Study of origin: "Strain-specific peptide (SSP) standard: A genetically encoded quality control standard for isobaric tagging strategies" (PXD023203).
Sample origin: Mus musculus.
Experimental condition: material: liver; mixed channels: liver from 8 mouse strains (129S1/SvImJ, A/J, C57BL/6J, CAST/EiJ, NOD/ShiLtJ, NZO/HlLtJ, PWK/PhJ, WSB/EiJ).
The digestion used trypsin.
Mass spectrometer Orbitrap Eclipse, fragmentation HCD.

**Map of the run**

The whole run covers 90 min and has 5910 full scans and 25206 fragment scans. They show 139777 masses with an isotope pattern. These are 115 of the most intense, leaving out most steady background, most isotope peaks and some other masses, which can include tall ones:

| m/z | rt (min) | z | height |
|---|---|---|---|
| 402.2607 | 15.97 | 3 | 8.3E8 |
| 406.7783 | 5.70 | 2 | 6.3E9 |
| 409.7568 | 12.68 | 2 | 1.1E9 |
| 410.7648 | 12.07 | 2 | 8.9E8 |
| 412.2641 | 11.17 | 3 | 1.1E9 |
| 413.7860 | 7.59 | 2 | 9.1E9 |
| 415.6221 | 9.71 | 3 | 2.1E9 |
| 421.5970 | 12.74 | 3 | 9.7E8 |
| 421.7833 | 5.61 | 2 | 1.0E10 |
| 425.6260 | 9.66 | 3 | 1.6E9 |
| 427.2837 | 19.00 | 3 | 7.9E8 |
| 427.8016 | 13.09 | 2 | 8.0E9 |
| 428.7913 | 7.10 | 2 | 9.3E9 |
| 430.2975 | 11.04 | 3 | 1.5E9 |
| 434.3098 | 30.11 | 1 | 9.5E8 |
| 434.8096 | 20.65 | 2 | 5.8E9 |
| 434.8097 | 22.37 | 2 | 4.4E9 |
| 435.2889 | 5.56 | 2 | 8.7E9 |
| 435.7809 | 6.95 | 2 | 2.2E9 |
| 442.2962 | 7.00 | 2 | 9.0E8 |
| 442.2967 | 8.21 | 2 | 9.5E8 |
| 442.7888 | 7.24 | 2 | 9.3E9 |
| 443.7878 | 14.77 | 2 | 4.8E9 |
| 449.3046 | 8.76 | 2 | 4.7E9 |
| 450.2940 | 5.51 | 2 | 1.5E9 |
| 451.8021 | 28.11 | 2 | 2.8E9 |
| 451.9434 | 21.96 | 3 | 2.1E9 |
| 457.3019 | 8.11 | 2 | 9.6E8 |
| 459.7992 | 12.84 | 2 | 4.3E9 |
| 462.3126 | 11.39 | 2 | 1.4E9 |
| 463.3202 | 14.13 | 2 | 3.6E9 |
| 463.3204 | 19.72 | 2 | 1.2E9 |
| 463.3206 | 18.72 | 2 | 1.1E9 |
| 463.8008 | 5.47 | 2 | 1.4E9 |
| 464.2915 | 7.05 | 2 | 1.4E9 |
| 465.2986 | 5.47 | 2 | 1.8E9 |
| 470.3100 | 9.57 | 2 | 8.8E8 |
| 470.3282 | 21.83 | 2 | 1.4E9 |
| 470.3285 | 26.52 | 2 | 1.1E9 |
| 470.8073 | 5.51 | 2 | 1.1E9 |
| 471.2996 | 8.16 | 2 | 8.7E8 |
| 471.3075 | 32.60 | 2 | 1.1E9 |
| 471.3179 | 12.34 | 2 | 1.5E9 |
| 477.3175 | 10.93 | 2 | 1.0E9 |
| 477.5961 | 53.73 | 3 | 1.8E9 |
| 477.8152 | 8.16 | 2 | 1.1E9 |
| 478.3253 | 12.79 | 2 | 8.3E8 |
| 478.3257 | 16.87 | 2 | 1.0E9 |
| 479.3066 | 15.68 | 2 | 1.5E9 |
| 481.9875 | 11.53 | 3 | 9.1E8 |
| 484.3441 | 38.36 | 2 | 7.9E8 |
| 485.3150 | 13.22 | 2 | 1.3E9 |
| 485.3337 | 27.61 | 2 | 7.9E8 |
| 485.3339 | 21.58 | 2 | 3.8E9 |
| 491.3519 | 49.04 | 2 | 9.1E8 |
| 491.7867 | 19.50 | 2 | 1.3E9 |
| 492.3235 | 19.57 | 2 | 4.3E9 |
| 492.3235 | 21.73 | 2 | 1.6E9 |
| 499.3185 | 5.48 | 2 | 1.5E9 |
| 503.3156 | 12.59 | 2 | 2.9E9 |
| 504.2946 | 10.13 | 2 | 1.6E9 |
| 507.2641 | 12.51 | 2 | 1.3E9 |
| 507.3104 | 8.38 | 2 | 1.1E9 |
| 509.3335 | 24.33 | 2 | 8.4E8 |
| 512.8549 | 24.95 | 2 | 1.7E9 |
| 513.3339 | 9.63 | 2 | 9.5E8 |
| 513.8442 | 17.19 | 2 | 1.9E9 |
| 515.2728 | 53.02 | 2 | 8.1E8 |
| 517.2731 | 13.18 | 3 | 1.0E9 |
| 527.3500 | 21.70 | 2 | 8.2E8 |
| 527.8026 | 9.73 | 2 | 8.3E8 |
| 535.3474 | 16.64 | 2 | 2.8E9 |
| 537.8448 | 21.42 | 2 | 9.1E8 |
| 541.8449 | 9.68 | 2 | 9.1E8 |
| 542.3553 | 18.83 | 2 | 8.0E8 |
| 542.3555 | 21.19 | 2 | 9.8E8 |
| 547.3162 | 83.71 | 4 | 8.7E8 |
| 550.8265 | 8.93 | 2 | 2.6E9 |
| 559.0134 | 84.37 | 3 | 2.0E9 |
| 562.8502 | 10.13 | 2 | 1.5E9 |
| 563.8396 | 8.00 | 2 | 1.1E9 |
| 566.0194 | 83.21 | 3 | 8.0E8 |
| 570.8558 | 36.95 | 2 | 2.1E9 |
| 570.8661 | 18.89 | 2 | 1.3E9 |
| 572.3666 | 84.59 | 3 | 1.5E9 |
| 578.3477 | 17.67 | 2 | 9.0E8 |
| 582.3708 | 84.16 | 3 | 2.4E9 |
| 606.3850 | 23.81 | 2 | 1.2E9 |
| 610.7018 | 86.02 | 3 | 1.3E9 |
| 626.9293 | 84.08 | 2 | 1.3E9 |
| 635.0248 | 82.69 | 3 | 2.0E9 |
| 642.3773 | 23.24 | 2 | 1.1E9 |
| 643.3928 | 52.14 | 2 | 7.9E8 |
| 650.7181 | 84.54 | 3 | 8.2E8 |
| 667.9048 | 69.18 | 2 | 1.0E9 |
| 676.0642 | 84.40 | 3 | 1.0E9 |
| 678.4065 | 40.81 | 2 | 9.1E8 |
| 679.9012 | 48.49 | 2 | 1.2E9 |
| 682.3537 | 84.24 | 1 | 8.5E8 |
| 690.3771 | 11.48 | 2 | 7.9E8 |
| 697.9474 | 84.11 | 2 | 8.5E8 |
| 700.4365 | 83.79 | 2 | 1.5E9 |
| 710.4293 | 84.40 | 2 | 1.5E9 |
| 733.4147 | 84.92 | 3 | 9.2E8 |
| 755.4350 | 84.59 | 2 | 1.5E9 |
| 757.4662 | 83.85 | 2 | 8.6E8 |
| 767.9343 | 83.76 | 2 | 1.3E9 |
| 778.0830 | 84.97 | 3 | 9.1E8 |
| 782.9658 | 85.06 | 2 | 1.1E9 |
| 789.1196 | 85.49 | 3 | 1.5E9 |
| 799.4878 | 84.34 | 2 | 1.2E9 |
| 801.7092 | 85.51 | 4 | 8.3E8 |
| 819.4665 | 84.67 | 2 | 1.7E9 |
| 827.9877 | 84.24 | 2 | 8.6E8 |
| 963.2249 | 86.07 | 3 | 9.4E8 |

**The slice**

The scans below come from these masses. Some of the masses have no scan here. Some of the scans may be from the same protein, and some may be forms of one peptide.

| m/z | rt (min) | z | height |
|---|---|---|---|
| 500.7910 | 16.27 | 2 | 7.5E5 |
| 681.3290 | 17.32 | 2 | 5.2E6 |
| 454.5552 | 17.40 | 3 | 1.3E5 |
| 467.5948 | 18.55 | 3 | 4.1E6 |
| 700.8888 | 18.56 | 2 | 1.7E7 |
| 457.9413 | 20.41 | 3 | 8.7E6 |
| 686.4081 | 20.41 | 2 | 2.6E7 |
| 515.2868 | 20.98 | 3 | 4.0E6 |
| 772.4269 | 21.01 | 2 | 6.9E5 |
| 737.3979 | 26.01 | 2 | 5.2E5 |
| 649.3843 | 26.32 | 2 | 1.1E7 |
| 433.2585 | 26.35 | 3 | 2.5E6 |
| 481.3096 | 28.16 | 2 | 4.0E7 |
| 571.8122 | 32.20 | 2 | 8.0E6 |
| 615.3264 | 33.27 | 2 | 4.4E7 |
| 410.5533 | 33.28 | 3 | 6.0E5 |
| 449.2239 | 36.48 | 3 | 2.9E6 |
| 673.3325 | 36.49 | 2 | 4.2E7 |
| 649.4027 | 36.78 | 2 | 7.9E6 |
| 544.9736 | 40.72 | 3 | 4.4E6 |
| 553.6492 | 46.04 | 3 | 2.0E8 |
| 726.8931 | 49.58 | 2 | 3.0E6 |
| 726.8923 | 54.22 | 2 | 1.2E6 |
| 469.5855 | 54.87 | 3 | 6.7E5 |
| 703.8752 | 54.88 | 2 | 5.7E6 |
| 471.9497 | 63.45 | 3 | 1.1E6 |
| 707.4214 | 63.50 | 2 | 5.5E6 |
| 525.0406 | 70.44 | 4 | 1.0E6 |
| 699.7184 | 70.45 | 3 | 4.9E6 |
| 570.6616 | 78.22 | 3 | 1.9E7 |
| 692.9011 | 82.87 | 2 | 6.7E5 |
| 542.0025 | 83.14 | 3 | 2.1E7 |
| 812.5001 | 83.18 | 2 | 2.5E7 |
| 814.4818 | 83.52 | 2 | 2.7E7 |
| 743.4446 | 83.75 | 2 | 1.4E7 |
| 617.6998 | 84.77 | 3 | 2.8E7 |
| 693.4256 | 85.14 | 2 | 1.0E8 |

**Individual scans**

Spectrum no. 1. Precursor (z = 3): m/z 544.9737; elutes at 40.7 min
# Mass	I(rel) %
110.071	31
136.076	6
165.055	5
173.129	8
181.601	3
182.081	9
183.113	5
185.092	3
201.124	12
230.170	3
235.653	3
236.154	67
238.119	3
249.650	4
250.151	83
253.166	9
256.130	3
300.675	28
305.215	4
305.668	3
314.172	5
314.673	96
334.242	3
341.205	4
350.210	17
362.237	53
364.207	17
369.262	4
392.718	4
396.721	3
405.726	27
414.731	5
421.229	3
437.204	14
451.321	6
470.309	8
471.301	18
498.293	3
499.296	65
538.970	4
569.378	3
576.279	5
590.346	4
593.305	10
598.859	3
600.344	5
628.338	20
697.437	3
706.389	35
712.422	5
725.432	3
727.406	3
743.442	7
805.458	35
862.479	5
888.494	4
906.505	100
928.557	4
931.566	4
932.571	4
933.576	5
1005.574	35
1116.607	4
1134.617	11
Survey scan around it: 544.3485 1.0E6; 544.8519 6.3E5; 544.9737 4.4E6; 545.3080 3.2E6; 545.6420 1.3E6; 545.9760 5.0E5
Fragment annotation: y1 +Y 182.081; y4 +PSA 437.204; y5 +R 593.305; y6 +L 706.389; y7 +V 805.458; y8 +T 906.505; y9 +V 1005.574; y10 +E 1134.617; b1 +[TMTpro]-G 362.237; b2 +H 499.296; b2++ 250.151; b3 +E 628.338; b3++ 314.673; b4 +V 727.406; b4++ 364.207; b5++ +T 414.731; b8++ +VLR 598.859; y5-NH3 576.279; y8-H2O 888.494; y10-H2O 1116.607; b3-H2O++ 305.668; b5-H2O++ 405.726; b8-NH3++ 590.346; a1 334.242; a2 471.301; a3 600.344; p-H2O+++ 538.970; int VT-CO 173.129; int VT-H2O 183.113; int PS 185.092; int VT 201.124; int PSA-H2O 238.119; int PSA 256.130; int VLR 369.262; int TVLR 470.309; Imm-H 110.071; Imm-Y 136.076; tag ion 305.215
Possible sequences:
1) [TMTpro]-GHEVTVLRPSAY (high)
Protein: UDP-glucuronosyltransferase 2B17 (Ugt2b17, P17717)

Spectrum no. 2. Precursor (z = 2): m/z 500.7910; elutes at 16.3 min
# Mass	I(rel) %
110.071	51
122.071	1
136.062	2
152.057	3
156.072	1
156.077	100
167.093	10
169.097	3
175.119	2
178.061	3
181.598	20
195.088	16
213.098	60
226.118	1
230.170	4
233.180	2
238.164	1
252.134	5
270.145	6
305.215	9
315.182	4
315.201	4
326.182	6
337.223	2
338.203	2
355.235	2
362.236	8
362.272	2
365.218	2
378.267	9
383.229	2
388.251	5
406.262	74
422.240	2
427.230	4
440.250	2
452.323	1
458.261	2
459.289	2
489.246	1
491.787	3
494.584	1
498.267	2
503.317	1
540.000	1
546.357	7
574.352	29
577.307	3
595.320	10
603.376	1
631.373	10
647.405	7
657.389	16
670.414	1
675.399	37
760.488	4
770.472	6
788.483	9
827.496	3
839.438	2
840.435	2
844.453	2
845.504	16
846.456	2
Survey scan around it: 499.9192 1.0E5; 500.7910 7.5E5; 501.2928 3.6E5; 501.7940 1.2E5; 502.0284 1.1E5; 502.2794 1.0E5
Fragment annotation: y1 +H 156.077; y2 +G 213.098; y3 +L 326.182; y4 +T 427.230; y5 +A 498.267; y6 +P 595.320; b1 +[TMTpro]-T 406.262; b2 +P 503.317; b3 +A 574.352; b4 +T 675.399; b5 +L 788.483; b6 +G 845.504; y2-H2O 195.088; y6-H2O 577.307; b4-H2O 657.389; b5-H2O 770.472; b6-H2O 827.496; a1 378.267; a3 546.357; a4 647.405; a5 760.488; p-H2O++ 491.787; int PA 169.097; int PAT-H2O 252.134; int PAT 270.145; int PATL 383.229; int PATLG 440.250; Imm-H 110.071; tag ion 305.215
Possible sequences:
1) [TMTpro]-TPATLGH (high)
Protein: UDP-glucuronosyltransferase 2B17 (Ugt2b17, P17717)

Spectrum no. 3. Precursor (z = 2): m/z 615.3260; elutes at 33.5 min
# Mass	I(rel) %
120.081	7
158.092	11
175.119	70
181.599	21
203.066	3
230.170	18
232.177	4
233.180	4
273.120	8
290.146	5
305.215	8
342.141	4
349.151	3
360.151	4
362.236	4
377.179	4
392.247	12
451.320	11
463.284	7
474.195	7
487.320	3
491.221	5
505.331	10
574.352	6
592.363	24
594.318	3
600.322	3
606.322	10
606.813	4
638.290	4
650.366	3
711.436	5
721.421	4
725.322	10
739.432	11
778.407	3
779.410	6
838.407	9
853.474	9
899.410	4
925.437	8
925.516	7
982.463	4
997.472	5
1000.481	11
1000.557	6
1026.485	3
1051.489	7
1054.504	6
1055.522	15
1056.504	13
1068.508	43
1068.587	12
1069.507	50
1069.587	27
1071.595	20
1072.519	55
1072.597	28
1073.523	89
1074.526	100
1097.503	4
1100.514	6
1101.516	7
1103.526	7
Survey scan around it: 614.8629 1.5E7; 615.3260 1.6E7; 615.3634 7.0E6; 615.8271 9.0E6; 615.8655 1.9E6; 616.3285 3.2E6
Fragment annotation: y1 +R 175.119; y2 +D 290.146; y3 +S 377.179; y4 +N 491.221; y5 +F 638.290; y6 +S 725.322; y7 +L 838.407; b1 +[TMTpro]-S 392.247; b2 +L 505.331; b3 +S 592.363; b4 +F 739.432; b5 +N 853.474; y1-NH3 158.092; y2-NH3 273.120; y3-NH3 360.151; y4-NH3 474.195; b2-H2O 487.320; b3-H2O 574.352; b4-H2O 721.421; a4 711.436; p-H2O++ 606.322; p-NH3++ 606.813; int SFN 349.151; Imm-F 120.081; tag ion 305.215
Possible sequences:
1) [TMTpro]-SLSFNSDR (high)
Protein: UDP-glucuronosyltransferase 1A1 (Ugt1a1, Q63886)

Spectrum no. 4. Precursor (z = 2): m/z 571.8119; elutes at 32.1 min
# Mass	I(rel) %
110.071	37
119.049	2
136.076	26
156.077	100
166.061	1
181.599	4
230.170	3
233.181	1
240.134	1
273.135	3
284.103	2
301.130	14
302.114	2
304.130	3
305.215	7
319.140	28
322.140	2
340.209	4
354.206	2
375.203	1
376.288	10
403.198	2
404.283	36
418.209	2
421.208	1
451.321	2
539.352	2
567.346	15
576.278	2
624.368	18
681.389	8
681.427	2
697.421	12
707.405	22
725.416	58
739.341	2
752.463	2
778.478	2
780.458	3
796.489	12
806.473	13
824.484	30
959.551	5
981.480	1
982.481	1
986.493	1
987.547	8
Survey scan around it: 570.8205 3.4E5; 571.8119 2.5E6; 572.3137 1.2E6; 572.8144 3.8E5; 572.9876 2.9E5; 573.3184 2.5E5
Fragment annotation: y1 +H 156.077; y2 +Y 319.140; y3 +V 418.209; y5 +GT 576.278; y6 +Y 739.341; b1 +[TMTpro]-V 404.283; b2 +Y 567.346; b3 +G 624.368; b4 +T 725.416; b5 +V 824.484; b6 +Y 987.547; y2-H2O 301.130; b4-H2O 707.405; b5-H2O 806.473; a1 376.288; a2 539.352; a4 697.421; a5 796.489; a6 959.551; int YGT-H2O 304.130; int YGT 322.140; int YGTV 421.208; Imm-H 110.071; Imm-Y 136.076; tag ion 305.215
Possible sequences:
1) [TMTpro]-VYGTVYH (high)
Protein: Glycine N-acyltransferase (Glyat, Q91XE0)

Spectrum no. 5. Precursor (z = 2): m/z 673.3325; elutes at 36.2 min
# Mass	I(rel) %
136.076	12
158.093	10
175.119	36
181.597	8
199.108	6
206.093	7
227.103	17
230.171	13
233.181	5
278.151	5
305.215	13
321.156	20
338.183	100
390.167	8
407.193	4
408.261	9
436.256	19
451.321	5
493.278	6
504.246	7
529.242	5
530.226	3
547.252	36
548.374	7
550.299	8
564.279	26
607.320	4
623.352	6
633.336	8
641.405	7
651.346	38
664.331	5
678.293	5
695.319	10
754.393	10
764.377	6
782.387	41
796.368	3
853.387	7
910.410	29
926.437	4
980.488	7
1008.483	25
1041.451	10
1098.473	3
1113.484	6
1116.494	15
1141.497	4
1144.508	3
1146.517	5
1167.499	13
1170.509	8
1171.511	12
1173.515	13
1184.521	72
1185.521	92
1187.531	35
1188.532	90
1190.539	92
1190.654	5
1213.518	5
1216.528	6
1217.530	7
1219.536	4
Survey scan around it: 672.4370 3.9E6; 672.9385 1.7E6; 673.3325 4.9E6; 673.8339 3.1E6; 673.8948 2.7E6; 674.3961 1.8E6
Fragment annotation: y1 +R 175.119; y2 +Y 338.183; y4 +PE 564.279; y5 +M 695.319; y6 +T 796.368; y7 +G 853.387; y8 +G 910.410; b1 +[TMTpro]-M 436.256; b2 +G 493.278; b3 +G 550.299; b4 +T 651.346; b5 +M 782.387; b7 +PE 1008.483; y1-NH3 158.093; y2-NH3 321.156; y4-NH3 547.252; y5-NH3 678.293; b4-H2O 633.336; b5-H2O 764.377; a1 408.261; a4 623.352; a5 754.393; a7 980.488; p-H2O++ 664.331; int PE-CO 199.108; int PE 227.103; int PEY 390.167; Imm-Y 136.076; tag ion 305.215
Possible sequences:
1) [TMTpro]-MGGTMPEYR (high)
Protein: Glycine N-acyltransferase (Glyat, Q91XE0)

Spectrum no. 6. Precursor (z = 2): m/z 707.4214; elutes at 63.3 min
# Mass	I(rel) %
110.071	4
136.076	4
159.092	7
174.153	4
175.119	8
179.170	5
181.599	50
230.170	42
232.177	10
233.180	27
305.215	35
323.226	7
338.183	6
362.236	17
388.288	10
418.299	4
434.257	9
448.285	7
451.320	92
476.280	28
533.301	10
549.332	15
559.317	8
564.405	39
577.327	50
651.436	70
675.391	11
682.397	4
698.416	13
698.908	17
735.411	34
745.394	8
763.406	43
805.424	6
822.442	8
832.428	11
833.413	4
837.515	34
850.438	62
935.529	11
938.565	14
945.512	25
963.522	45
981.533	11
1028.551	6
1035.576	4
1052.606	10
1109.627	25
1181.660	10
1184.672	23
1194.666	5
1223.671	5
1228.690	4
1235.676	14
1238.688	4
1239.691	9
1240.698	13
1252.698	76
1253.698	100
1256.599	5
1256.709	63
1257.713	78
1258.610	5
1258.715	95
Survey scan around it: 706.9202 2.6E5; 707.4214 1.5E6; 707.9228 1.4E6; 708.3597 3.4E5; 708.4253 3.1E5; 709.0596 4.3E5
Fragment annotation: y1 +K[TMTpro] 451.320; y2 +L 564.405; y3 +S 651.436; y4 +W 837.515; y5 +T 938.565; y6 +N 1052.606; b1 +[TMTpro]-G 362.236; b2 +N 476.280; b3 +T 577.327; b4 +W 763.406; b5 +S 850.438; b6 +L 963.522; y6-NH3 1035.576; b3-H2O 559.317; b4-H2O 745.394; b5-H2O 832.428; b5-NH3 833.413; b6-H2O 945.512; a2 448.285; a3 549.332; a4 735.411; a5 822.442; a6 935.529; p-H2O++ 698.416; p-NH3++ 698.908; Imm-W 159.092; tag ion 305.215
Possible sequences:
1) [TMTpro]-GNTWSLK[TMTpro] (high)
Protein: Lysosomal acid lipase/cholesteryl ester hydrolase (Lipa, Q9Z0M5)

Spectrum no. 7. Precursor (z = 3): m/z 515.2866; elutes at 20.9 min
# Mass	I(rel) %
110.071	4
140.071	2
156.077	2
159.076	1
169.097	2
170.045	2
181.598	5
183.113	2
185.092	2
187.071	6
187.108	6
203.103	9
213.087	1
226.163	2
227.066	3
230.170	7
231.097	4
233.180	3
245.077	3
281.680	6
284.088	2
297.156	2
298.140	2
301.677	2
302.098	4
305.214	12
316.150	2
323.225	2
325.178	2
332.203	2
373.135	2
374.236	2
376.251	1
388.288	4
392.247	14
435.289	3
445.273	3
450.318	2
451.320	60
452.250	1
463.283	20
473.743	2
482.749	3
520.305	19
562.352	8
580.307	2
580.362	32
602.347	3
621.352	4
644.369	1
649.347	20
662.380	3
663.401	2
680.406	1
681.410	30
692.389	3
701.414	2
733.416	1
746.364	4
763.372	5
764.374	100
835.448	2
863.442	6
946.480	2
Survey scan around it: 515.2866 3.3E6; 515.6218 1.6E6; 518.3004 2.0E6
Fragment annotation: y1 +K[TMTpro] 451.320; y1++ 226.163; y2 +E 580.362; y3 +T 681.410; b1 +[TMTpro]-S 392.247; b2 +A 463.283; b3 +G 520.305; b4 +E 649.347; b5 +D 764.374; b6 +V 863.442; y2-H2O 562.352; y2-H2O++ 281.680; y3-H2O 663.401; y3-H2O++ 332.203; b2-H2O 445.273; b5-H2O 746.364; b7-H2O 946.480; a2 435.289; a4 621.352; a6 835.448; int GE-CO 159.076; int GE 187.071; int TE-CO 203.103; int TE-H2O 213.087; int ED-H2O 227.066; int TE 231.097; int ED 245.077; int GED-H2O 284.088; int DVT-H2O 298.140; int GED 302.098; int DVT 316.150; int AGED 373.135; tag ion 305.214
Possible sequences:
1) [TMTpro]-SAGEDVTEK[TMTpro] (high)
Protein: Leucine-rich PPR motif-containing protein, mitochondrial (Lrpprc, Q6PB66)

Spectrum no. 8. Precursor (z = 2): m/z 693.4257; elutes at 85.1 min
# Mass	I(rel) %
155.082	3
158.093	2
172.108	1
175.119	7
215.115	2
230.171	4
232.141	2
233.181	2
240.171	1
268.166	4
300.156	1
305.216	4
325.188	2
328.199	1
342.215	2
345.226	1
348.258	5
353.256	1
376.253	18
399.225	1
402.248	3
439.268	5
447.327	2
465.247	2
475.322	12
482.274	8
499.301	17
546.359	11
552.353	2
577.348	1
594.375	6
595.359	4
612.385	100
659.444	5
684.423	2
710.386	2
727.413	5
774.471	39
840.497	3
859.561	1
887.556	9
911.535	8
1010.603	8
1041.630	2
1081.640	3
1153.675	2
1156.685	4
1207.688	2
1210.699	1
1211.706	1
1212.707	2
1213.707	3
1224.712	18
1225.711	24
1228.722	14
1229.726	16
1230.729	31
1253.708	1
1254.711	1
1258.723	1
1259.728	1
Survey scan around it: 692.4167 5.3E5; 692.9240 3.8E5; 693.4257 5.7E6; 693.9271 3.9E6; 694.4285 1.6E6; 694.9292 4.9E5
Fragment annotation: y1 +R 175.119; y2 +G 232.141; y3 +L 345.226; y4 +G 402.248; y5 +P 499.301; y6 +L 612.385; y7 +D 727.413; y8 +I 840.497; y9 +A 911.535; y10 +V 1010.603; b1 +[TMTpro]-A 376.253; b2 +V 475.322; b3 +A 546.359; b4 +I 659.444; b5 +D 774.471; b6 +L 887.556; b8 +PG 1041.630; y1-NH3 158.093; y2-NH3 215.115; y3-NH3 328.199; y5-NH3 482.274; y6-NH3 595.359; y7-NH3 710.386; a1 348.258; a2 447.327; a6 859.561; p-H2O++ 684.423; int PG 155.082; int LPG 268.166; int AID 300.156; int PGLG 325.188; int VAID 399.225; tag ion 305.216
Possible sequences:
1) [TMTpro]-AVAIDLPGLGR (high)
Protein: Putative protein-lysine deacylase ABHD14B (Abhd14b, Q8VCR7)

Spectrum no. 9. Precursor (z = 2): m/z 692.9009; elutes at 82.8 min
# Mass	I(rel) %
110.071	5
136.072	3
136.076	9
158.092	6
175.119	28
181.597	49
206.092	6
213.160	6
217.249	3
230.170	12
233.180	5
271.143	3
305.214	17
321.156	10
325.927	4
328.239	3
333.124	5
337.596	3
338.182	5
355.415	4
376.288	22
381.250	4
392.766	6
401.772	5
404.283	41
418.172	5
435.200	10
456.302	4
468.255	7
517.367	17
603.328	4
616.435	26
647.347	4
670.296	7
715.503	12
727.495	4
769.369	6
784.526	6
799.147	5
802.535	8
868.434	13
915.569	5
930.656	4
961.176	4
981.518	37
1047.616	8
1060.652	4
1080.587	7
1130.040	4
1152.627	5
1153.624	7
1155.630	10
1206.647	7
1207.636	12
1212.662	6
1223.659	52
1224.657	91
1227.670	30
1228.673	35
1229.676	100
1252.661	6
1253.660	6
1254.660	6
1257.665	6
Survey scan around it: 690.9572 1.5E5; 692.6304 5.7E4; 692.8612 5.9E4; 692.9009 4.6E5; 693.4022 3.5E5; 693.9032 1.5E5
Fragment annotation: y1 +R 175.119; y2 +Y 338.182; y5 +SMN 670.296; y6 +V 769.369; y7 +V 868.434; y8 +I 981.518; b1 +[TMTpro]-V 404.283; b2 +I 517.367; b3 +V 616.435; b4 +V 715.503; b5 +S 802.535; b7 +MN 1047.616; y1-NH3 158.092; y2-NH3 321.156; y3-NH3 435.200; b5-H2O 784.526; b6-H2O 915.569; a1 376.288; int SMN 333.124; Imm-Y 136.076; tag ion 305.214
Possible sequences:
1) [TMTpro]-VIVVSMNYR (high)
Protein: Cholinesterase (Bche, Q03311)

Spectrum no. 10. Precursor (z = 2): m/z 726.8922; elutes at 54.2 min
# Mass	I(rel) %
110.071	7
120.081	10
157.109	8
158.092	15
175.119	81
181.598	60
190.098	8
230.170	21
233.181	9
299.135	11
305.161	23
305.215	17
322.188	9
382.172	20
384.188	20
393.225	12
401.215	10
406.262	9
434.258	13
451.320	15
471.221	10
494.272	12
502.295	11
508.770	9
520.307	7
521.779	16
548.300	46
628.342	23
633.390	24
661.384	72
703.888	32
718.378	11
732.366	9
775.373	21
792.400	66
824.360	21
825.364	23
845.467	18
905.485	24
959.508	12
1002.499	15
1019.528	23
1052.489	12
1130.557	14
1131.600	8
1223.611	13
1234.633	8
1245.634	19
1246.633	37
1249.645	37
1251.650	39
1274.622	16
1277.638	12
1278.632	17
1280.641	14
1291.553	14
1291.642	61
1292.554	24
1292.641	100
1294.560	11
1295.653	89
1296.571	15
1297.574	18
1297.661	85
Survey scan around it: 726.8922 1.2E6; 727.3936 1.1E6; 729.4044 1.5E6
Fragment annotation: y1 +R 175.119; y2 +F 322.188; y3 +A 393.225; y4 +T 494.272; y7 +PSN 792.400; y8 +L 905.485; y9 +N 1019.528; b1 +[TMTpro]-T[Formyl] 434.258; b2 +N 548.300; b3 +L 661.384; b5 +PS 845.467; b6 +N 959.508; b8 +TA 1131.600; y1-H2O 157.109; y1-NH3 158.092; y2-NH3 305.161; y7-NH3 775.373; y9-NH3 1002.499; a1 406.262; a2 520.307; a3 633.390; p-NH3++ 718.378; int PSN 299.135; int PSNTA 471.221; Imm-F 120.081; tag ion 305.215
Possible sequences:
1) [TMTpro]-T[Formyl]NLPSNTAFR (fairly high)
Protein: Aldehyde oxidase 3 (Aox3, G3X982) (or a close relative)

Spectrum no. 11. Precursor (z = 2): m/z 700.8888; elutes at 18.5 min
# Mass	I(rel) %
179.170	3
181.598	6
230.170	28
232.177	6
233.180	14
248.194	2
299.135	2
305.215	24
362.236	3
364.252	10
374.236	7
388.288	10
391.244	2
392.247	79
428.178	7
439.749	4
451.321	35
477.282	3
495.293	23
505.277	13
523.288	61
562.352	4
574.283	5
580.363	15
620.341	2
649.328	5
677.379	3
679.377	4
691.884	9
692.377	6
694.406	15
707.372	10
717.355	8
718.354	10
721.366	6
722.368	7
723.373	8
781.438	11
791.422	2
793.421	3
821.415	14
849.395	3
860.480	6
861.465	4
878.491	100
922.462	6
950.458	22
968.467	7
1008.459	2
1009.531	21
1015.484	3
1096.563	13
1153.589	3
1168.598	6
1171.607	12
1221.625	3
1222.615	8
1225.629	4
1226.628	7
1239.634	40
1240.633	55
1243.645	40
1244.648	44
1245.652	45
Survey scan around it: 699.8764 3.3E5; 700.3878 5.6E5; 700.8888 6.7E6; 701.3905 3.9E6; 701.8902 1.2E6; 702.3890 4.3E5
Fragment annotation: y1 +K[TMTpro] 451.321; y2 +E 580.363; y3 +N 694.406; y4 +S 781.438; y5 +P 878.491; y5++ 439.749; y6 +M 1009.531; b1 +[TMTpro]-S 392.247; b2 +M 523.288; b3 +P 620.341; b4 +S 707.372; b5 +N 821.415; b6 +E 950.458; y2-H2O 562.352; y3-NH3 677.379; y5-H2O 860.480; y5-NH3 861.465; a1 364.252; a2 495.293; a4 679.377; a5 793.421; a6 922.462; p-H2O++ 691.884; p-NH3++ 692.377; int PSN 299.135; int PSNE 428.178; tag ion 305.215
Possible sequences:
1) [TMTpro]-SMPSNEK[TMTpro] (high)
Protein: Protein ERGIC-53 (Lman1, Q9D0F3)

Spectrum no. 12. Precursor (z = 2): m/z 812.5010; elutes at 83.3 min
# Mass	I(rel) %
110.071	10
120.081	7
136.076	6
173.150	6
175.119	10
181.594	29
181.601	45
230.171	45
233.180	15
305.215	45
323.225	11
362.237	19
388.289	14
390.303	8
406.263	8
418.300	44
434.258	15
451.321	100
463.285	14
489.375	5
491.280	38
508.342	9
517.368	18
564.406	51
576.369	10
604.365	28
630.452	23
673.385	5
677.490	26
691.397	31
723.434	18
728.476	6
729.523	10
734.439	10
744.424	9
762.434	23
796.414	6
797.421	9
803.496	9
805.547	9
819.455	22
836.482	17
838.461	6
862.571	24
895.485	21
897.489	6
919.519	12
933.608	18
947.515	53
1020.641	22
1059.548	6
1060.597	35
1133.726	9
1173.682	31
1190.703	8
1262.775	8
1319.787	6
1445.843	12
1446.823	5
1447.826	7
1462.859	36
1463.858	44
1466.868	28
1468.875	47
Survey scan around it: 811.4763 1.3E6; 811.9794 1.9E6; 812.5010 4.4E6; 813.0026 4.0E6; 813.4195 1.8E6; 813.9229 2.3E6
Fragment annotation: y1 +K[TMTpro] 451.321; y2 +L 564.406; y3 +L 677.490; y4 +Q 805.547; y5 +G 862.571; y6 +A 933.608; y7 +S 1020.641; y8 +L 1133.726; y9 +E 1262.775; b1 +[TMTpro]-G 362.237; b2 +E 491.280; b3 +L 604.365; b4 +S 691.397; b5 +A 762.434; b6 +G 819.455; b7 +Q 947.515; b8 +L 1060.597; b9 +L 1173.682; b4-H2O 673.385; b5-H2O 744.424; a2 463.285; a3 576.369; a5 734.439; a7 919.519; p-H2O++ 803.496; tag ion 305.215
Possible sequences:
1) [TMTpro]-GELSAGQLLK[TMTpro] (high)
Protein: Acetyl-coenzyme A thioesterase (Acot12, Q9DBK0)

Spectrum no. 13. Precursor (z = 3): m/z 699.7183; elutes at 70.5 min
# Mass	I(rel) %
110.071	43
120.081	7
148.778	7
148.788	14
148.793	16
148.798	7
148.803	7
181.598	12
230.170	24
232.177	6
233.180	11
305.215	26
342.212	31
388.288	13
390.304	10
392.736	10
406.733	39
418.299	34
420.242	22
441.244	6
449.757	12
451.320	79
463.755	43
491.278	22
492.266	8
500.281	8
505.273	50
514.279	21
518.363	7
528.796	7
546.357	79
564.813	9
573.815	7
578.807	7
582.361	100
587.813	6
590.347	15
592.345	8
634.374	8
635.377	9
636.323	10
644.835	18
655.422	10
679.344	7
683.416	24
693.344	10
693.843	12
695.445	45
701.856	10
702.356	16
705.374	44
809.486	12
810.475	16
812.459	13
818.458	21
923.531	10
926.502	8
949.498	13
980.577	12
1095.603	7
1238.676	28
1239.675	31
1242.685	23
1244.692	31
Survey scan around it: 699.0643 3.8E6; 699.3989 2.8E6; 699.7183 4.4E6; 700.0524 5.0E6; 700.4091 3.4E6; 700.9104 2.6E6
Fragment annotation: y1 +K[TMTpro] 451.320; y2 +M 582.361; y3 +I 695.445; y4 +N 809.486; y5 +N 923.531; b1 +[TMTpro]-L 418.299; b2 +Q 546.357; b3 +H 683.416; b3++ 342.212; b4 +E 812.459; b4++ 406.733; b5 +N 926.502; b5++ 463.755; b6++ +T 514.279; b7++ +F 587.813; b8++ +N 644.835; b9++ +N 701.856; b6-H2O++ 505.273; b7-H2O++ 578.807; b8-NH3++ 636.323; b9-NH3++ 693.344; a1 390.304; a2 518.363; a3 655.422; Imm-H 110.071; Imm-F 120.081; tag ion 305.215; b9-NH3++ M+1 693.843; b9++ M+1 702.356
Possible sequences:
1) [TMTpro]-LQHENTFNNIMK[TMTpro] (high)
Protein: Acetyl-coenzyme A thioesterase (Acot12, Q9DBK0)
Further peaks fit a co-eluting peptide: [TMTpro]-DAVDLMK[TMTpro], charge 2, m/z 700.41; its peaks: b2 491.278; b3 590.347; b4 705.374; y4 810.475; b5 818.458; b6 949.498; y6 980.577

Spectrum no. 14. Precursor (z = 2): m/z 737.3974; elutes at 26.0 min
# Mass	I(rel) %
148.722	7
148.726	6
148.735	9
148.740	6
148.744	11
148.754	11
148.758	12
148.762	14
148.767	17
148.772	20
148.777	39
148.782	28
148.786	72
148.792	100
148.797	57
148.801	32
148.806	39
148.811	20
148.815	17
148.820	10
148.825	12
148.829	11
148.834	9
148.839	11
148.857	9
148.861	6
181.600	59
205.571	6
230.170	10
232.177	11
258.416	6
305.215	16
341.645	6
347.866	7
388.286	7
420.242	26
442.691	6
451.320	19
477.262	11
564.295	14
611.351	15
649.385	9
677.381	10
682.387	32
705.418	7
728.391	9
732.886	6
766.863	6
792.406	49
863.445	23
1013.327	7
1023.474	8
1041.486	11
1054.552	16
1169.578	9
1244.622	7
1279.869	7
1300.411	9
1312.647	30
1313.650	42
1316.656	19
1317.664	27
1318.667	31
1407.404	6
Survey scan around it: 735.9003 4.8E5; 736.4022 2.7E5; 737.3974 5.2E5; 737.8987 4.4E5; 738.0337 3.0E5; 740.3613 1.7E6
Fragment annotation: y1 +K[TMTpro] 451.320; y2 +C[Carbamidomethyl] 611.351; y3 +A 682.387; y7 1054.552; b1 +[TMTpro]-D 420.242; b2 +G 477.262; b3 +S 564.295; b4 +I 677.381; b5 +D 792.406; b6 +A 863.445; b7 +C[Carbamidomethyl] 1023.474; a4 649.385; p-H2O++ 728.391; tag ion 305.215
Possible sequences:
1) [TMTpro]-DGSIDAC[Carbamidomethyl]K[TMTpro] (high)
Protein: Complement factor I (Cfi, Q61129)

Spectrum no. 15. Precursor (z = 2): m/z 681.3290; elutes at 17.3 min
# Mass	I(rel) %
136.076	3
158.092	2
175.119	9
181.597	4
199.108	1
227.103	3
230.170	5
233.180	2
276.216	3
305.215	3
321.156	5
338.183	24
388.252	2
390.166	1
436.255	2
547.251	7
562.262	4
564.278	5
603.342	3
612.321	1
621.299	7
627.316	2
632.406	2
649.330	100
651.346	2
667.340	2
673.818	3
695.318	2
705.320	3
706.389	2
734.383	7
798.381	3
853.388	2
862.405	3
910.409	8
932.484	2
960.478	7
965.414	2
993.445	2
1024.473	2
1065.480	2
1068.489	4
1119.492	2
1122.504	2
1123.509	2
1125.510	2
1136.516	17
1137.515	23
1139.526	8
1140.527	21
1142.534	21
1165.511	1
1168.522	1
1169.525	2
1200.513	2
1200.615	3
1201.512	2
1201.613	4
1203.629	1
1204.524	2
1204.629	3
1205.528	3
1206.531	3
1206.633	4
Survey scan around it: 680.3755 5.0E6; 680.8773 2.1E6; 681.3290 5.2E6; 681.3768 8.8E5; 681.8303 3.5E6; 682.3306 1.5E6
Against scan 5, this peptide measures about 15.99 Da heavier. Shared peaks include that scan's y1, y2, y4, y5, y7 and y8. Moved by the same mass: scan 5's b4 to 667.340, b5 to 798.381, b7 to 1024.473.
Fragment annotation: y1 +R 175.119; y2 +Y 338.183; y4 +PE 564.278; y5 +M 695.318; y7 +GT 853.388; y8 +G 910.409; b4 667.340; b5 +M 798.381; b7 +PE 1024.473; y1-NH3 158.092; y2-NH3 321.156; y4-NH3 547.251; b4-CH4SO 603.342; b4-H2O 649.330; b5-CH4SO 734.383; b7-CH4SO 960.478; b8-H2O 1169.525; int PE-CO 199.108; int PE 227.103; int PEY 390.166; Imm-Y 136.076; tag ion 305.215
Possible sequences:
1) [TMTpro]-M[Oxidation]GGTMPEYR (high)
Protein: Glycine N-acyltransferase (Glyat, Q91XE0)

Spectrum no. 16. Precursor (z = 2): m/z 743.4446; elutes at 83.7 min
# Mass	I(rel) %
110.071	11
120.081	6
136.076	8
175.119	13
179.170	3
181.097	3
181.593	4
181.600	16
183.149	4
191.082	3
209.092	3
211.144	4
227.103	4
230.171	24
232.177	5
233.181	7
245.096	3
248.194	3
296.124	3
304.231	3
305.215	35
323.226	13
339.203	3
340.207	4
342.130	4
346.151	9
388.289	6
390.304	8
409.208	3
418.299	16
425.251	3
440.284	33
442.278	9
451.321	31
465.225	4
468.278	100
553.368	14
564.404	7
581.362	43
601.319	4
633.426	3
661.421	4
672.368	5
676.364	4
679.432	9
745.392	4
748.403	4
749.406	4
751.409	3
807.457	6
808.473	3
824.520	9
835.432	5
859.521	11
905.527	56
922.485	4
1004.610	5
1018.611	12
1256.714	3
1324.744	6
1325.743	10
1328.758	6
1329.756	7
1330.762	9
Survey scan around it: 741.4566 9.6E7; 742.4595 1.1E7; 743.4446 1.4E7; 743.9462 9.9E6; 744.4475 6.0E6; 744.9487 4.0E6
Fragment annotation: y1 +K[TMTpro] 451.321; y2 +L 564.404; y3 +S[Formyl] 679.432; y4 +E 808.473; y5 +P 905.527; y6 +L 1018.611; b1 +[TMTpro]-Y 468.278; b2 +L 581.362; b4 +PE 807.457; b5 +S[Formyl] 922.485; y3-H2O 661.421; a1 440.284; a2 553.368; int LP-CO 183.149; int PE-H2O 209.092; int LP 211.144; int PE 227.103; int PES[Formyl] 342.130; Imm-Y 136.076; tag ion 305.215
Possible sequences:
1) [TMTpro]-YLPES[Formyl]LK[TMTpro] (fairly high)
Protein: Glycine N-acyltransferase (Glyat, Q91XE0) (or a close relative)

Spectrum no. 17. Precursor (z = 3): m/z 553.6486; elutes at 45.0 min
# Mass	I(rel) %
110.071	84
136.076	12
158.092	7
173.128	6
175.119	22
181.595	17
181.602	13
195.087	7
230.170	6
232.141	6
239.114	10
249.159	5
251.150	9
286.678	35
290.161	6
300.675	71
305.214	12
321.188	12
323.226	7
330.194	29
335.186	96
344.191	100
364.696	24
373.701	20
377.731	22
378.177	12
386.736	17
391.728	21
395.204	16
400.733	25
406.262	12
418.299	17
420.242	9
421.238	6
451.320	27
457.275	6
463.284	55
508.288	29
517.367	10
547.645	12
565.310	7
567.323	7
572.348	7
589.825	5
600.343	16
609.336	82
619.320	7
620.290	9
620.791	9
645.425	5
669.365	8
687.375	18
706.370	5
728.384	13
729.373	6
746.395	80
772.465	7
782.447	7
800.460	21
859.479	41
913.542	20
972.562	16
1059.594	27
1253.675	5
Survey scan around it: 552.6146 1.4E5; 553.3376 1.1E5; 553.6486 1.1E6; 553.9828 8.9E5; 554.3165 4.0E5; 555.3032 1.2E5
Fragment annotation: y1 +R 175.119; y2 +G 232.141; y3 +Y 395.204; y4 +L 508.288; y5 +T 609.336; y6 +H 746.395; y6++ 373.701; y7 +L 859.479; y8 +L 972.562; y9 +S 1059.594; y11 +GH 1253.675; b1 +[TMTpro]-T 406.262; b2 +G 463.284; b3 +H 600.343; b3++ 300.675; b4 +S 687.375; b4++ 344.191; b5 +L 800.460; b5++ 400.733; b6 +L 913.542; b6++ 457.275; y1-NH3 158.092; y3-NH3 378.177; y6-H2O 728.384; y6-NH3 729.373; y6-H2O++ 364.696; y7-H2O++ 421.238; y10-H2O++ 589.825; b4-H2O 669.365; b4-H2O++ 335.186; b5-H2O 782.447; b5-H2O++ 391.728; b8-H2O++ 567.323; a3 572.348; a5 772.465; p-H2O+++ 547.645; int GH 195.087; int HT 239.114; int LH 251.150; Imm-H 110.071; Imm-Y 136.076; tag ion 305.214
Possible sequences:
1) [TMTpro]-TGHSLLHTLYGR (high)
Protein: Succinate dehydrogenase [ubiquinone] flavoprotein subunit, mitochondrial (Sdha, Q8K2B3)

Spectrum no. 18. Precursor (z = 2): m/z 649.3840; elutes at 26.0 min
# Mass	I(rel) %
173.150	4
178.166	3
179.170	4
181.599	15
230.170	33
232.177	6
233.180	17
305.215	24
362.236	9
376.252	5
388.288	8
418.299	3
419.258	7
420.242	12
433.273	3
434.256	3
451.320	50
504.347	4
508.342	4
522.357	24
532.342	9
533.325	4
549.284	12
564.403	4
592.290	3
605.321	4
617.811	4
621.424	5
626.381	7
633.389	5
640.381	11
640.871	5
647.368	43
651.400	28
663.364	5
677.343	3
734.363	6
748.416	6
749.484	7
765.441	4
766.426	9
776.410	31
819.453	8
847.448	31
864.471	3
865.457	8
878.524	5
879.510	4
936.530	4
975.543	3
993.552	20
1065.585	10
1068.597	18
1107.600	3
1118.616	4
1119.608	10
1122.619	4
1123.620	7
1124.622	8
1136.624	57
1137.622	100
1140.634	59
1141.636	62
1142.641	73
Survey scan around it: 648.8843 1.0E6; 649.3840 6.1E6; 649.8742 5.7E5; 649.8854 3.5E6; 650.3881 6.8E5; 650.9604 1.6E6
Fragment annotation: y1 +K[TMTpro] 451.320; y2 +A 522.357; y3 +E 651.400; y4 +D 766.426; y5 +L 879.510; y6 +G 936.530; b1 +[TMTpro]-G 362.236; b2 +G 419.258; b3 +L 532.342; b4 +D 647.368; b5 +E 776.410; b6 +A 847.448; y3-H2O 633.389; y4-H2O 748.416; a3 504.347; a6 819.453; p-H2O++ 640.381; p-NH3++ 640.871; tag ion 305.215
Possible sequences:
1) [TMTpro]-GGLDEAK[TMTpro] (high)
Protein: Tetratricopeptide repeat protein 39C (Ttc39c, Q8VE09)

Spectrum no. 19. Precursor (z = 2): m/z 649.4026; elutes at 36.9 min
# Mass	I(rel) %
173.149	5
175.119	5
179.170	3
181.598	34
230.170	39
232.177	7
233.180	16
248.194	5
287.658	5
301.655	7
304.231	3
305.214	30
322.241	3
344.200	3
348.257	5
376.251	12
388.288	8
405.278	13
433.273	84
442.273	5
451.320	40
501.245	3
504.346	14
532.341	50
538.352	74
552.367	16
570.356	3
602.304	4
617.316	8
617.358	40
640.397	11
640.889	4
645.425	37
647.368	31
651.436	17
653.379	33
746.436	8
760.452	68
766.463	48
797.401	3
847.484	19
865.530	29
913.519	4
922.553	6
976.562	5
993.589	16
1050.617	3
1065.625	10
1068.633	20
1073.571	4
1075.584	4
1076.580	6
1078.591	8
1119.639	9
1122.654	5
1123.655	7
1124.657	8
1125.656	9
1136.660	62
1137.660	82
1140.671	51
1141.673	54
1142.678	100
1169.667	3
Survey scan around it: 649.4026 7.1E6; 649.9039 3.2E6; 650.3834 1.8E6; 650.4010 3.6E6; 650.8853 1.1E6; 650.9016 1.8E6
Fragment annotation: y1 +K[TMTpro] 451.320; y2 +T 552.367; y3 +V 651.436; y4 +D 766.463; y5 +V 865.530; y6 +G 922.553; b1 +[TMTpro]-A 376.251; b2 +G 433.273; b3 +V 532.341; b4 +D 647.368; b5 +V 746.436; b6 +T 847.484; a1 348.257; a2 405.278; a3 504.346; p-H2O++ 640.397; p-NH3++ 640.889; tag ion 305.214
Possible sequences:
1) [TMTpro]-AGVDVTK[TMTpro] (high)
Protein: Succinate dehydrogenase [ubiquinone] flavoprotein subunit, mitochondrial (Sdha, Q8K2B3)

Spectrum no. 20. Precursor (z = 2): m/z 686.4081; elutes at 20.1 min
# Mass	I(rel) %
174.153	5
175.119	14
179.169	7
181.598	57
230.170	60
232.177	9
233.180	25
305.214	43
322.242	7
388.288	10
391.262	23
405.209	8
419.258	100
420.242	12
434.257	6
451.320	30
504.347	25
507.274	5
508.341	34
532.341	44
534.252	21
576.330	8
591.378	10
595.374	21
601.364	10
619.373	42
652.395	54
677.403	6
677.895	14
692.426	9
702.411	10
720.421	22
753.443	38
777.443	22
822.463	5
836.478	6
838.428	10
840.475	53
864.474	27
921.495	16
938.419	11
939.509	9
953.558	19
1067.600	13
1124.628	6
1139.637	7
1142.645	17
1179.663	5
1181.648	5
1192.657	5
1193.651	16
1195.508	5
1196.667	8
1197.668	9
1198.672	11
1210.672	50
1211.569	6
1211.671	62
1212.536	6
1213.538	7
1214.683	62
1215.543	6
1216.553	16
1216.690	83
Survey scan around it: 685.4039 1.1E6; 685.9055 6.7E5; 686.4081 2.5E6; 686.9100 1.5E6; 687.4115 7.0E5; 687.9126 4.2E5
Fragment annotation: y1 +K[TMTpro] 451.320; y2 +G 508.341; y3 +S 595.374; y4 +G 652.395; y5 +T 753.443; y6 +S 840.475; y7 +L 953.558; b1 +[TMTpro]-N 419.258; b2 +L 532.341; b3 +S 619.373; b4 +T 720.421; b5 +G 777.443; b6 +S 864.474; b7 +G 921.495; y6-H2O 822.463; b3-H2O 601.364; b4-H2O 702.411; a1 391.262; a2 504.347; a3 591.378; a4 692.426; a6 836.478; p-H2O++ 677.403; p-NH3++ 677.895; tag ion 305.214
Possible sequences:
1) [TMTpro]-NLSTGSGK[TMTpro] (high)
Protein: Glycine N-acyltransferase (Glyat, Q91XE0)

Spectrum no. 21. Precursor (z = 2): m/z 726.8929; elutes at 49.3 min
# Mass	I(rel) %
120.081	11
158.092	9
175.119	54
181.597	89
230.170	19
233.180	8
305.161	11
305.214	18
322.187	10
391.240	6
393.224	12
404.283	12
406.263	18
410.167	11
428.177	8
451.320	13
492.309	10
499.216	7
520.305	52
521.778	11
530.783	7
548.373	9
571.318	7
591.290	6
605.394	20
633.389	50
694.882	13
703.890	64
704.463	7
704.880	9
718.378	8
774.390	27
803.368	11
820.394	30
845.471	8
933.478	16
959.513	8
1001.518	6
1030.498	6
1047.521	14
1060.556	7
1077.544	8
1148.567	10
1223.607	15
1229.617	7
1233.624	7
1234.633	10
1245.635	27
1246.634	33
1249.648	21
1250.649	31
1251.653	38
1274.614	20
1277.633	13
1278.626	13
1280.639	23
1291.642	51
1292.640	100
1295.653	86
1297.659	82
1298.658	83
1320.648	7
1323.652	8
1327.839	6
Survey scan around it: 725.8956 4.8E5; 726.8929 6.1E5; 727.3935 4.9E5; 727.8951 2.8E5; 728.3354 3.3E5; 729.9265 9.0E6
The same precursor as scan 10, but 5 min earlier. A modification may sit on another residue here, which would move the fragments between the two sites. Shared peaks include scan 10's b5, b6, y1, y2 and y3.
Fragment annotation: y1 +R 175.119; y2 +F 322.187; y3 +A 393.224; y7 820.394; y8 +L 933.478; y9 +N 1047.521; b1 +[TMTpro]-T 406.263; b2 +N 520.305; b3 +L 633.389; b5 +PS[Formyl] 845.471; b6 +N 959.513; b7 +T 1060.556; y1-NH3 158.092; y2-NH3 305.161; y5-NH3 591.290; y7-NH3 803.368; y9-NH3 1030.498; a2 492.309; a3 605.394; p-NH3++ 718.378; int PS[Formyl]NT 428.177; int PS[Formyl]NTA 499.216; Imm-F 120.081; tag ion 305.214
Possible sequences:
1) [TMTpro]-TNLPS[Formyl]NTAFR (fairly high)
Protein: Aldehyde oxidase 3 (Aox3, G3X982) (or a close relative)

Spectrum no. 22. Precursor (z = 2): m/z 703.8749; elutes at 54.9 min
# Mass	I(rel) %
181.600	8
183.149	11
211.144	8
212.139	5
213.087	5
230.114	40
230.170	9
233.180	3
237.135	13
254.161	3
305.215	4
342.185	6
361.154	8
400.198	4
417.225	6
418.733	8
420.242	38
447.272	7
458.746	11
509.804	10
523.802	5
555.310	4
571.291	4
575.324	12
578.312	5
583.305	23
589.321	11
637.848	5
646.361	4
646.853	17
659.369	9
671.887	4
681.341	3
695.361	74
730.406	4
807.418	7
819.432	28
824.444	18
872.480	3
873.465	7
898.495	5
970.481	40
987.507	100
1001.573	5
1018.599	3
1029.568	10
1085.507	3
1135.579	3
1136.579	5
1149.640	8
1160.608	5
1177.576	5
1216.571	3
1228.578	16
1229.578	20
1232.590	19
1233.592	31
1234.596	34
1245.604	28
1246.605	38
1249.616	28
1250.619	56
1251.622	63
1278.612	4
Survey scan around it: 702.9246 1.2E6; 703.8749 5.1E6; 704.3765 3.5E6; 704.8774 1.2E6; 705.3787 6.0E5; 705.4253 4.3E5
Fragment annotation: y2 +PN 230.114; y3 +M 361.154; y5 +PI 571.291; y7 +PR 824.444; y8 +Y 987.507; b1 +[TMTpro]-D 420.242; b2 +Y 583.305; b4++ +PR 418.733; b6++ +PI 523.802; b7++ +M 589.321; b8++ +P 637.848; y2-NH3 213.087; y7-NH3 807.418; y8-NH3 970.481; b4-NH3 819.432; b5-NH3++ 458.746; b6-NH3 1029.568; b7-NH3 1160.608; a2 555.310; p-NH3++ 695.361; int PI-CO 183.149; int PI 211.144; int PR 254.161; int PIM 342.185; int YPR 417.225; tag ion 305.215
Possible sequences:
1) [TMTpro]-DYPRPIMPN (high)
Protein: UDP-glucuronosyltransferase 1A1 (Ugt1a1, Q63886) (or a close relative)

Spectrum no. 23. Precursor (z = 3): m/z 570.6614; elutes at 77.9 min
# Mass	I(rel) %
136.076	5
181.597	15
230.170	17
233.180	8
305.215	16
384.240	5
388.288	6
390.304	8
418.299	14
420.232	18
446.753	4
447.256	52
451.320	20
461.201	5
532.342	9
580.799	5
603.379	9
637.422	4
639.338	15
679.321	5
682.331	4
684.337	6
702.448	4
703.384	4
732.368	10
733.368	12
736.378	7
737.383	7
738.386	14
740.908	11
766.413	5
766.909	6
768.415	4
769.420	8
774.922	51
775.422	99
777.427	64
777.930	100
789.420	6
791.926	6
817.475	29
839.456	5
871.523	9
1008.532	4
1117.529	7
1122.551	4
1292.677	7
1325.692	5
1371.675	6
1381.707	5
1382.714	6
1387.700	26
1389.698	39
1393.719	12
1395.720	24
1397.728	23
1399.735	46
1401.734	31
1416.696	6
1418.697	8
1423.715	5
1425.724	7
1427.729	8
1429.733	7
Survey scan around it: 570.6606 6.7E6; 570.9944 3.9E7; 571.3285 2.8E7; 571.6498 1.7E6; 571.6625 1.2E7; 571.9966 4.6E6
Fragment annotation: y1 +K[TMTpro] 451.320; y3 +SV 637.422; y5 +YA 871.523; y6 +D[Cation:Na] 1008.532; y9 +NAV 1292.677; b1 +[TMTpro]-I 418.299; b2 +N 532.342; b3 +A 603.379; b4 +V 702.448; b5 +D[Cation:Na] 839.456; a1 390.304; Imm-Y 136.076; tag ion 305.215
Possible sequences:
1) [TMTpro]-INAVDYASVK[TMTpro] + a sodium ion in place of a proton (+21.982 Da) (site open) (low)
Protein: Putative protein-lysine deacylase ABHD14B (Abhd14b, Q8VCR7), if the peptide is right

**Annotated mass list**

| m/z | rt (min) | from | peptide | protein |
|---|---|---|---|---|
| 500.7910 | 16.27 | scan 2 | [TMTpro]-TPATLGH | Ugt2b17 |
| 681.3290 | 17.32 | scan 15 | [TMTpro]-M[Oxidation]GGTMPEYR | Glyat |
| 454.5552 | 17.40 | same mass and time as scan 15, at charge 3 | [TMTpro]-M[Oxidation]GGTMPEYR | Glyat |
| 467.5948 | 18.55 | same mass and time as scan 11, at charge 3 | [TMTpro]-SMPSNEK[TMTpro] | Lman1 |
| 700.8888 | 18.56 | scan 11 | [TMTpro]-SMPSNEK[TMTpro] | Lman1 |
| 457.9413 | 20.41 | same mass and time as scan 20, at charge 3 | [TMTpro]-NLSTGSGK[TMTpro] | Glyat |
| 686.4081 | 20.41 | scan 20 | [TMTpro]-NLSTGSGK[TMTpro] | Glyat |
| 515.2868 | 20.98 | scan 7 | [TMTpro]-SAGEDVTEK[TMTpro] | Lrpprc |
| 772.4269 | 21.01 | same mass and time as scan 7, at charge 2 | [TMTpro]-SAGEDVTEK[TMTpro] | Lrpprc |
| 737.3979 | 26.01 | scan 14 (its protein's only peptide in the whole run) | [TMTpro]-DGSIDAC[Carbamidomethyl]K[TMTpro] | Cfi (rests on one peptide) |
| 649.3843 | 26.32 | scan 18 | [TMTpro]-GGLDEAK[TMTpro] | Ttc39c |
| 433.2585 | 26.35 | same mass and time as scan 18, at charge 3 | [TMTpro]-GGLDEAK[TMTpro] | Ttc39c |
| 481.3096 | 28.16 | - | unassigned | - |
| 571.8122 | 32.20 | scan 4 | [TMTpro]-VYGTVYH | Glyat |
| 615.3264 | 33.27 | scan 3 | [TMTpro]-SLSFNSDR | Ugt1a1 |
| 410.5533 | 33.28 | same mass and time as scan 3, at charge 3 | [TMTpro]-SLSFNSDR | Ugt1a1 |
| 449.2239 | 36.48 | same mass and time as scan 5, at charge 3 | [TMTpro]-MGGTMPEYR | Glyat |
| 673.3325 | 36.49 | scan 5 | [TMTpro]-MGGTMPEYR | Glyat |
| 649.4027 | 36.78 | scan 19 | [TMTpro]-AGVDVTK[TMTpro] | Sdha |
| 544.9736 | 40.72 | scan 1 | [TMTpro]-GHEVTVLRPSAY | Ugt2b17 |
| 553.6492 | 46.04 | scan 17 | [TMTpro]-TGHSLLHTLYGR | Sdha |
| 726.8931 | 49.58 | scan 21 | [TMTpro]-TNLPS[Formyl]NTAFR | Aox3 (or a close relative) |
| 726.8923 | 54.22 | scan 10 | [TMTpro]-T[Formyl]NLPSNTAFR | Aox3 (or a close relative) |
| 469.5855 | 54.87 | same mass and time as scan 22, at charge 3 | [TMTpro]-DYPRPIMPN | Ugt1a1 (or a close relative) |
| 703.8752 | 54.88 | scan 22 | [TMTpro]-DYPRPIMPN | Ugt1a1 (or a close relative) |
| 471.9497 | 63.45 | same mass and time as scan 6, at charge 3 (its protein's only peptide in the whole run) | [TMTpro]-GNTWSLK[TMTpro] | Lipa (rests on one peptide) |
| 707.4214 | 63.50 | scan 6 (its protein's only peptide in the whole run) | [TMTpro]-GNTWSLK[TMTpro] | Lipa (rests on one peptide) |
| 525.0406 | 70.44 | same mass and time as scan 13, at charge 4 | [TMTpro]-LQHENTFNNIMK[TMTpro] | Acot12 |
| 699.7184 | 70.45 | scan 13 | [TMTpro]-LQHENTFNNIMK[TMTpro] | Acot12 |
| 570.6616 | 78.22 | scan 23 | [TMTpro]-INAVDYASVK[TMTpro] and a sodium ion in place of a proton (+21.982 Da), position not fixed by the fragments (only a guess) | Abhd14b, if the peptide is right |
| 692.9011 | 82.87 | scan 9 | [TMTpro]-VIVVSMNYR | Bche |
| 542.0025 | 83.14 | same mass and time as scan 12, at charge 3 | [TMTpro]-GELSAGQLLK[TMTpro] | Acot12 |
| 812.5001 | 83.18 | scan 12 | [TMTpro]-GELSAGQLLK[TMTpro] | Acot12 |
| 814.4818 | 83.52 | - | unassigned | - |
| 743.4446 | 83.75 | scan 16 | [TMTpro]-YLPES[Formyl]LK[TMTpro] | Glyat (or a close relative) |
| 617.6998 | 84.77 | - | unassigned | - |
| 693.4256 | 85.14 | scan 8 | [TMTpro]-AVAIDLPGLGR | Abhd14b |

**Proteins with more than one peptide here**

- Scans 1 and 2: 2 peptides of UDP-glucuronosyltransferase 2B17 (Ugt2b17, P17717). These scans cover residues 50-61 and 344-350 of its 530 residues.
- Scans 3 and 22: 2 peptides of UDP-glucuronosyltransferase 1A1 (Ugt1a1, Q63886). These scans cover residues 198-205 and 265-273 of its 535 residues. 1 of the peptides could also come from a close relative.
- Scans 4, 5, 15, 16 and 20: 4 peptides of Glycine N-acyltransferase (Glyat, Q91XE0). These scans cover residues 21-34, 152-159 and 230-238 of its 296 residues. 1 of the peptides could also come from a close relative.
- Scans 12 and 13: 2 peptides of Acetyl-coenzyme A thioesterase (Acot12, Q9DBK0). These scans cover residues 25-34 and 149-160 of its 556 residues.
- Scans 17 and 19: 2 peptides of Succinate dehydrogenase [ubiquinone] flavoprotein subunit, mitochondrial (Sdha, Q8K2B3). These scans cover residues 196-207 and 391-397 of its 664 residues.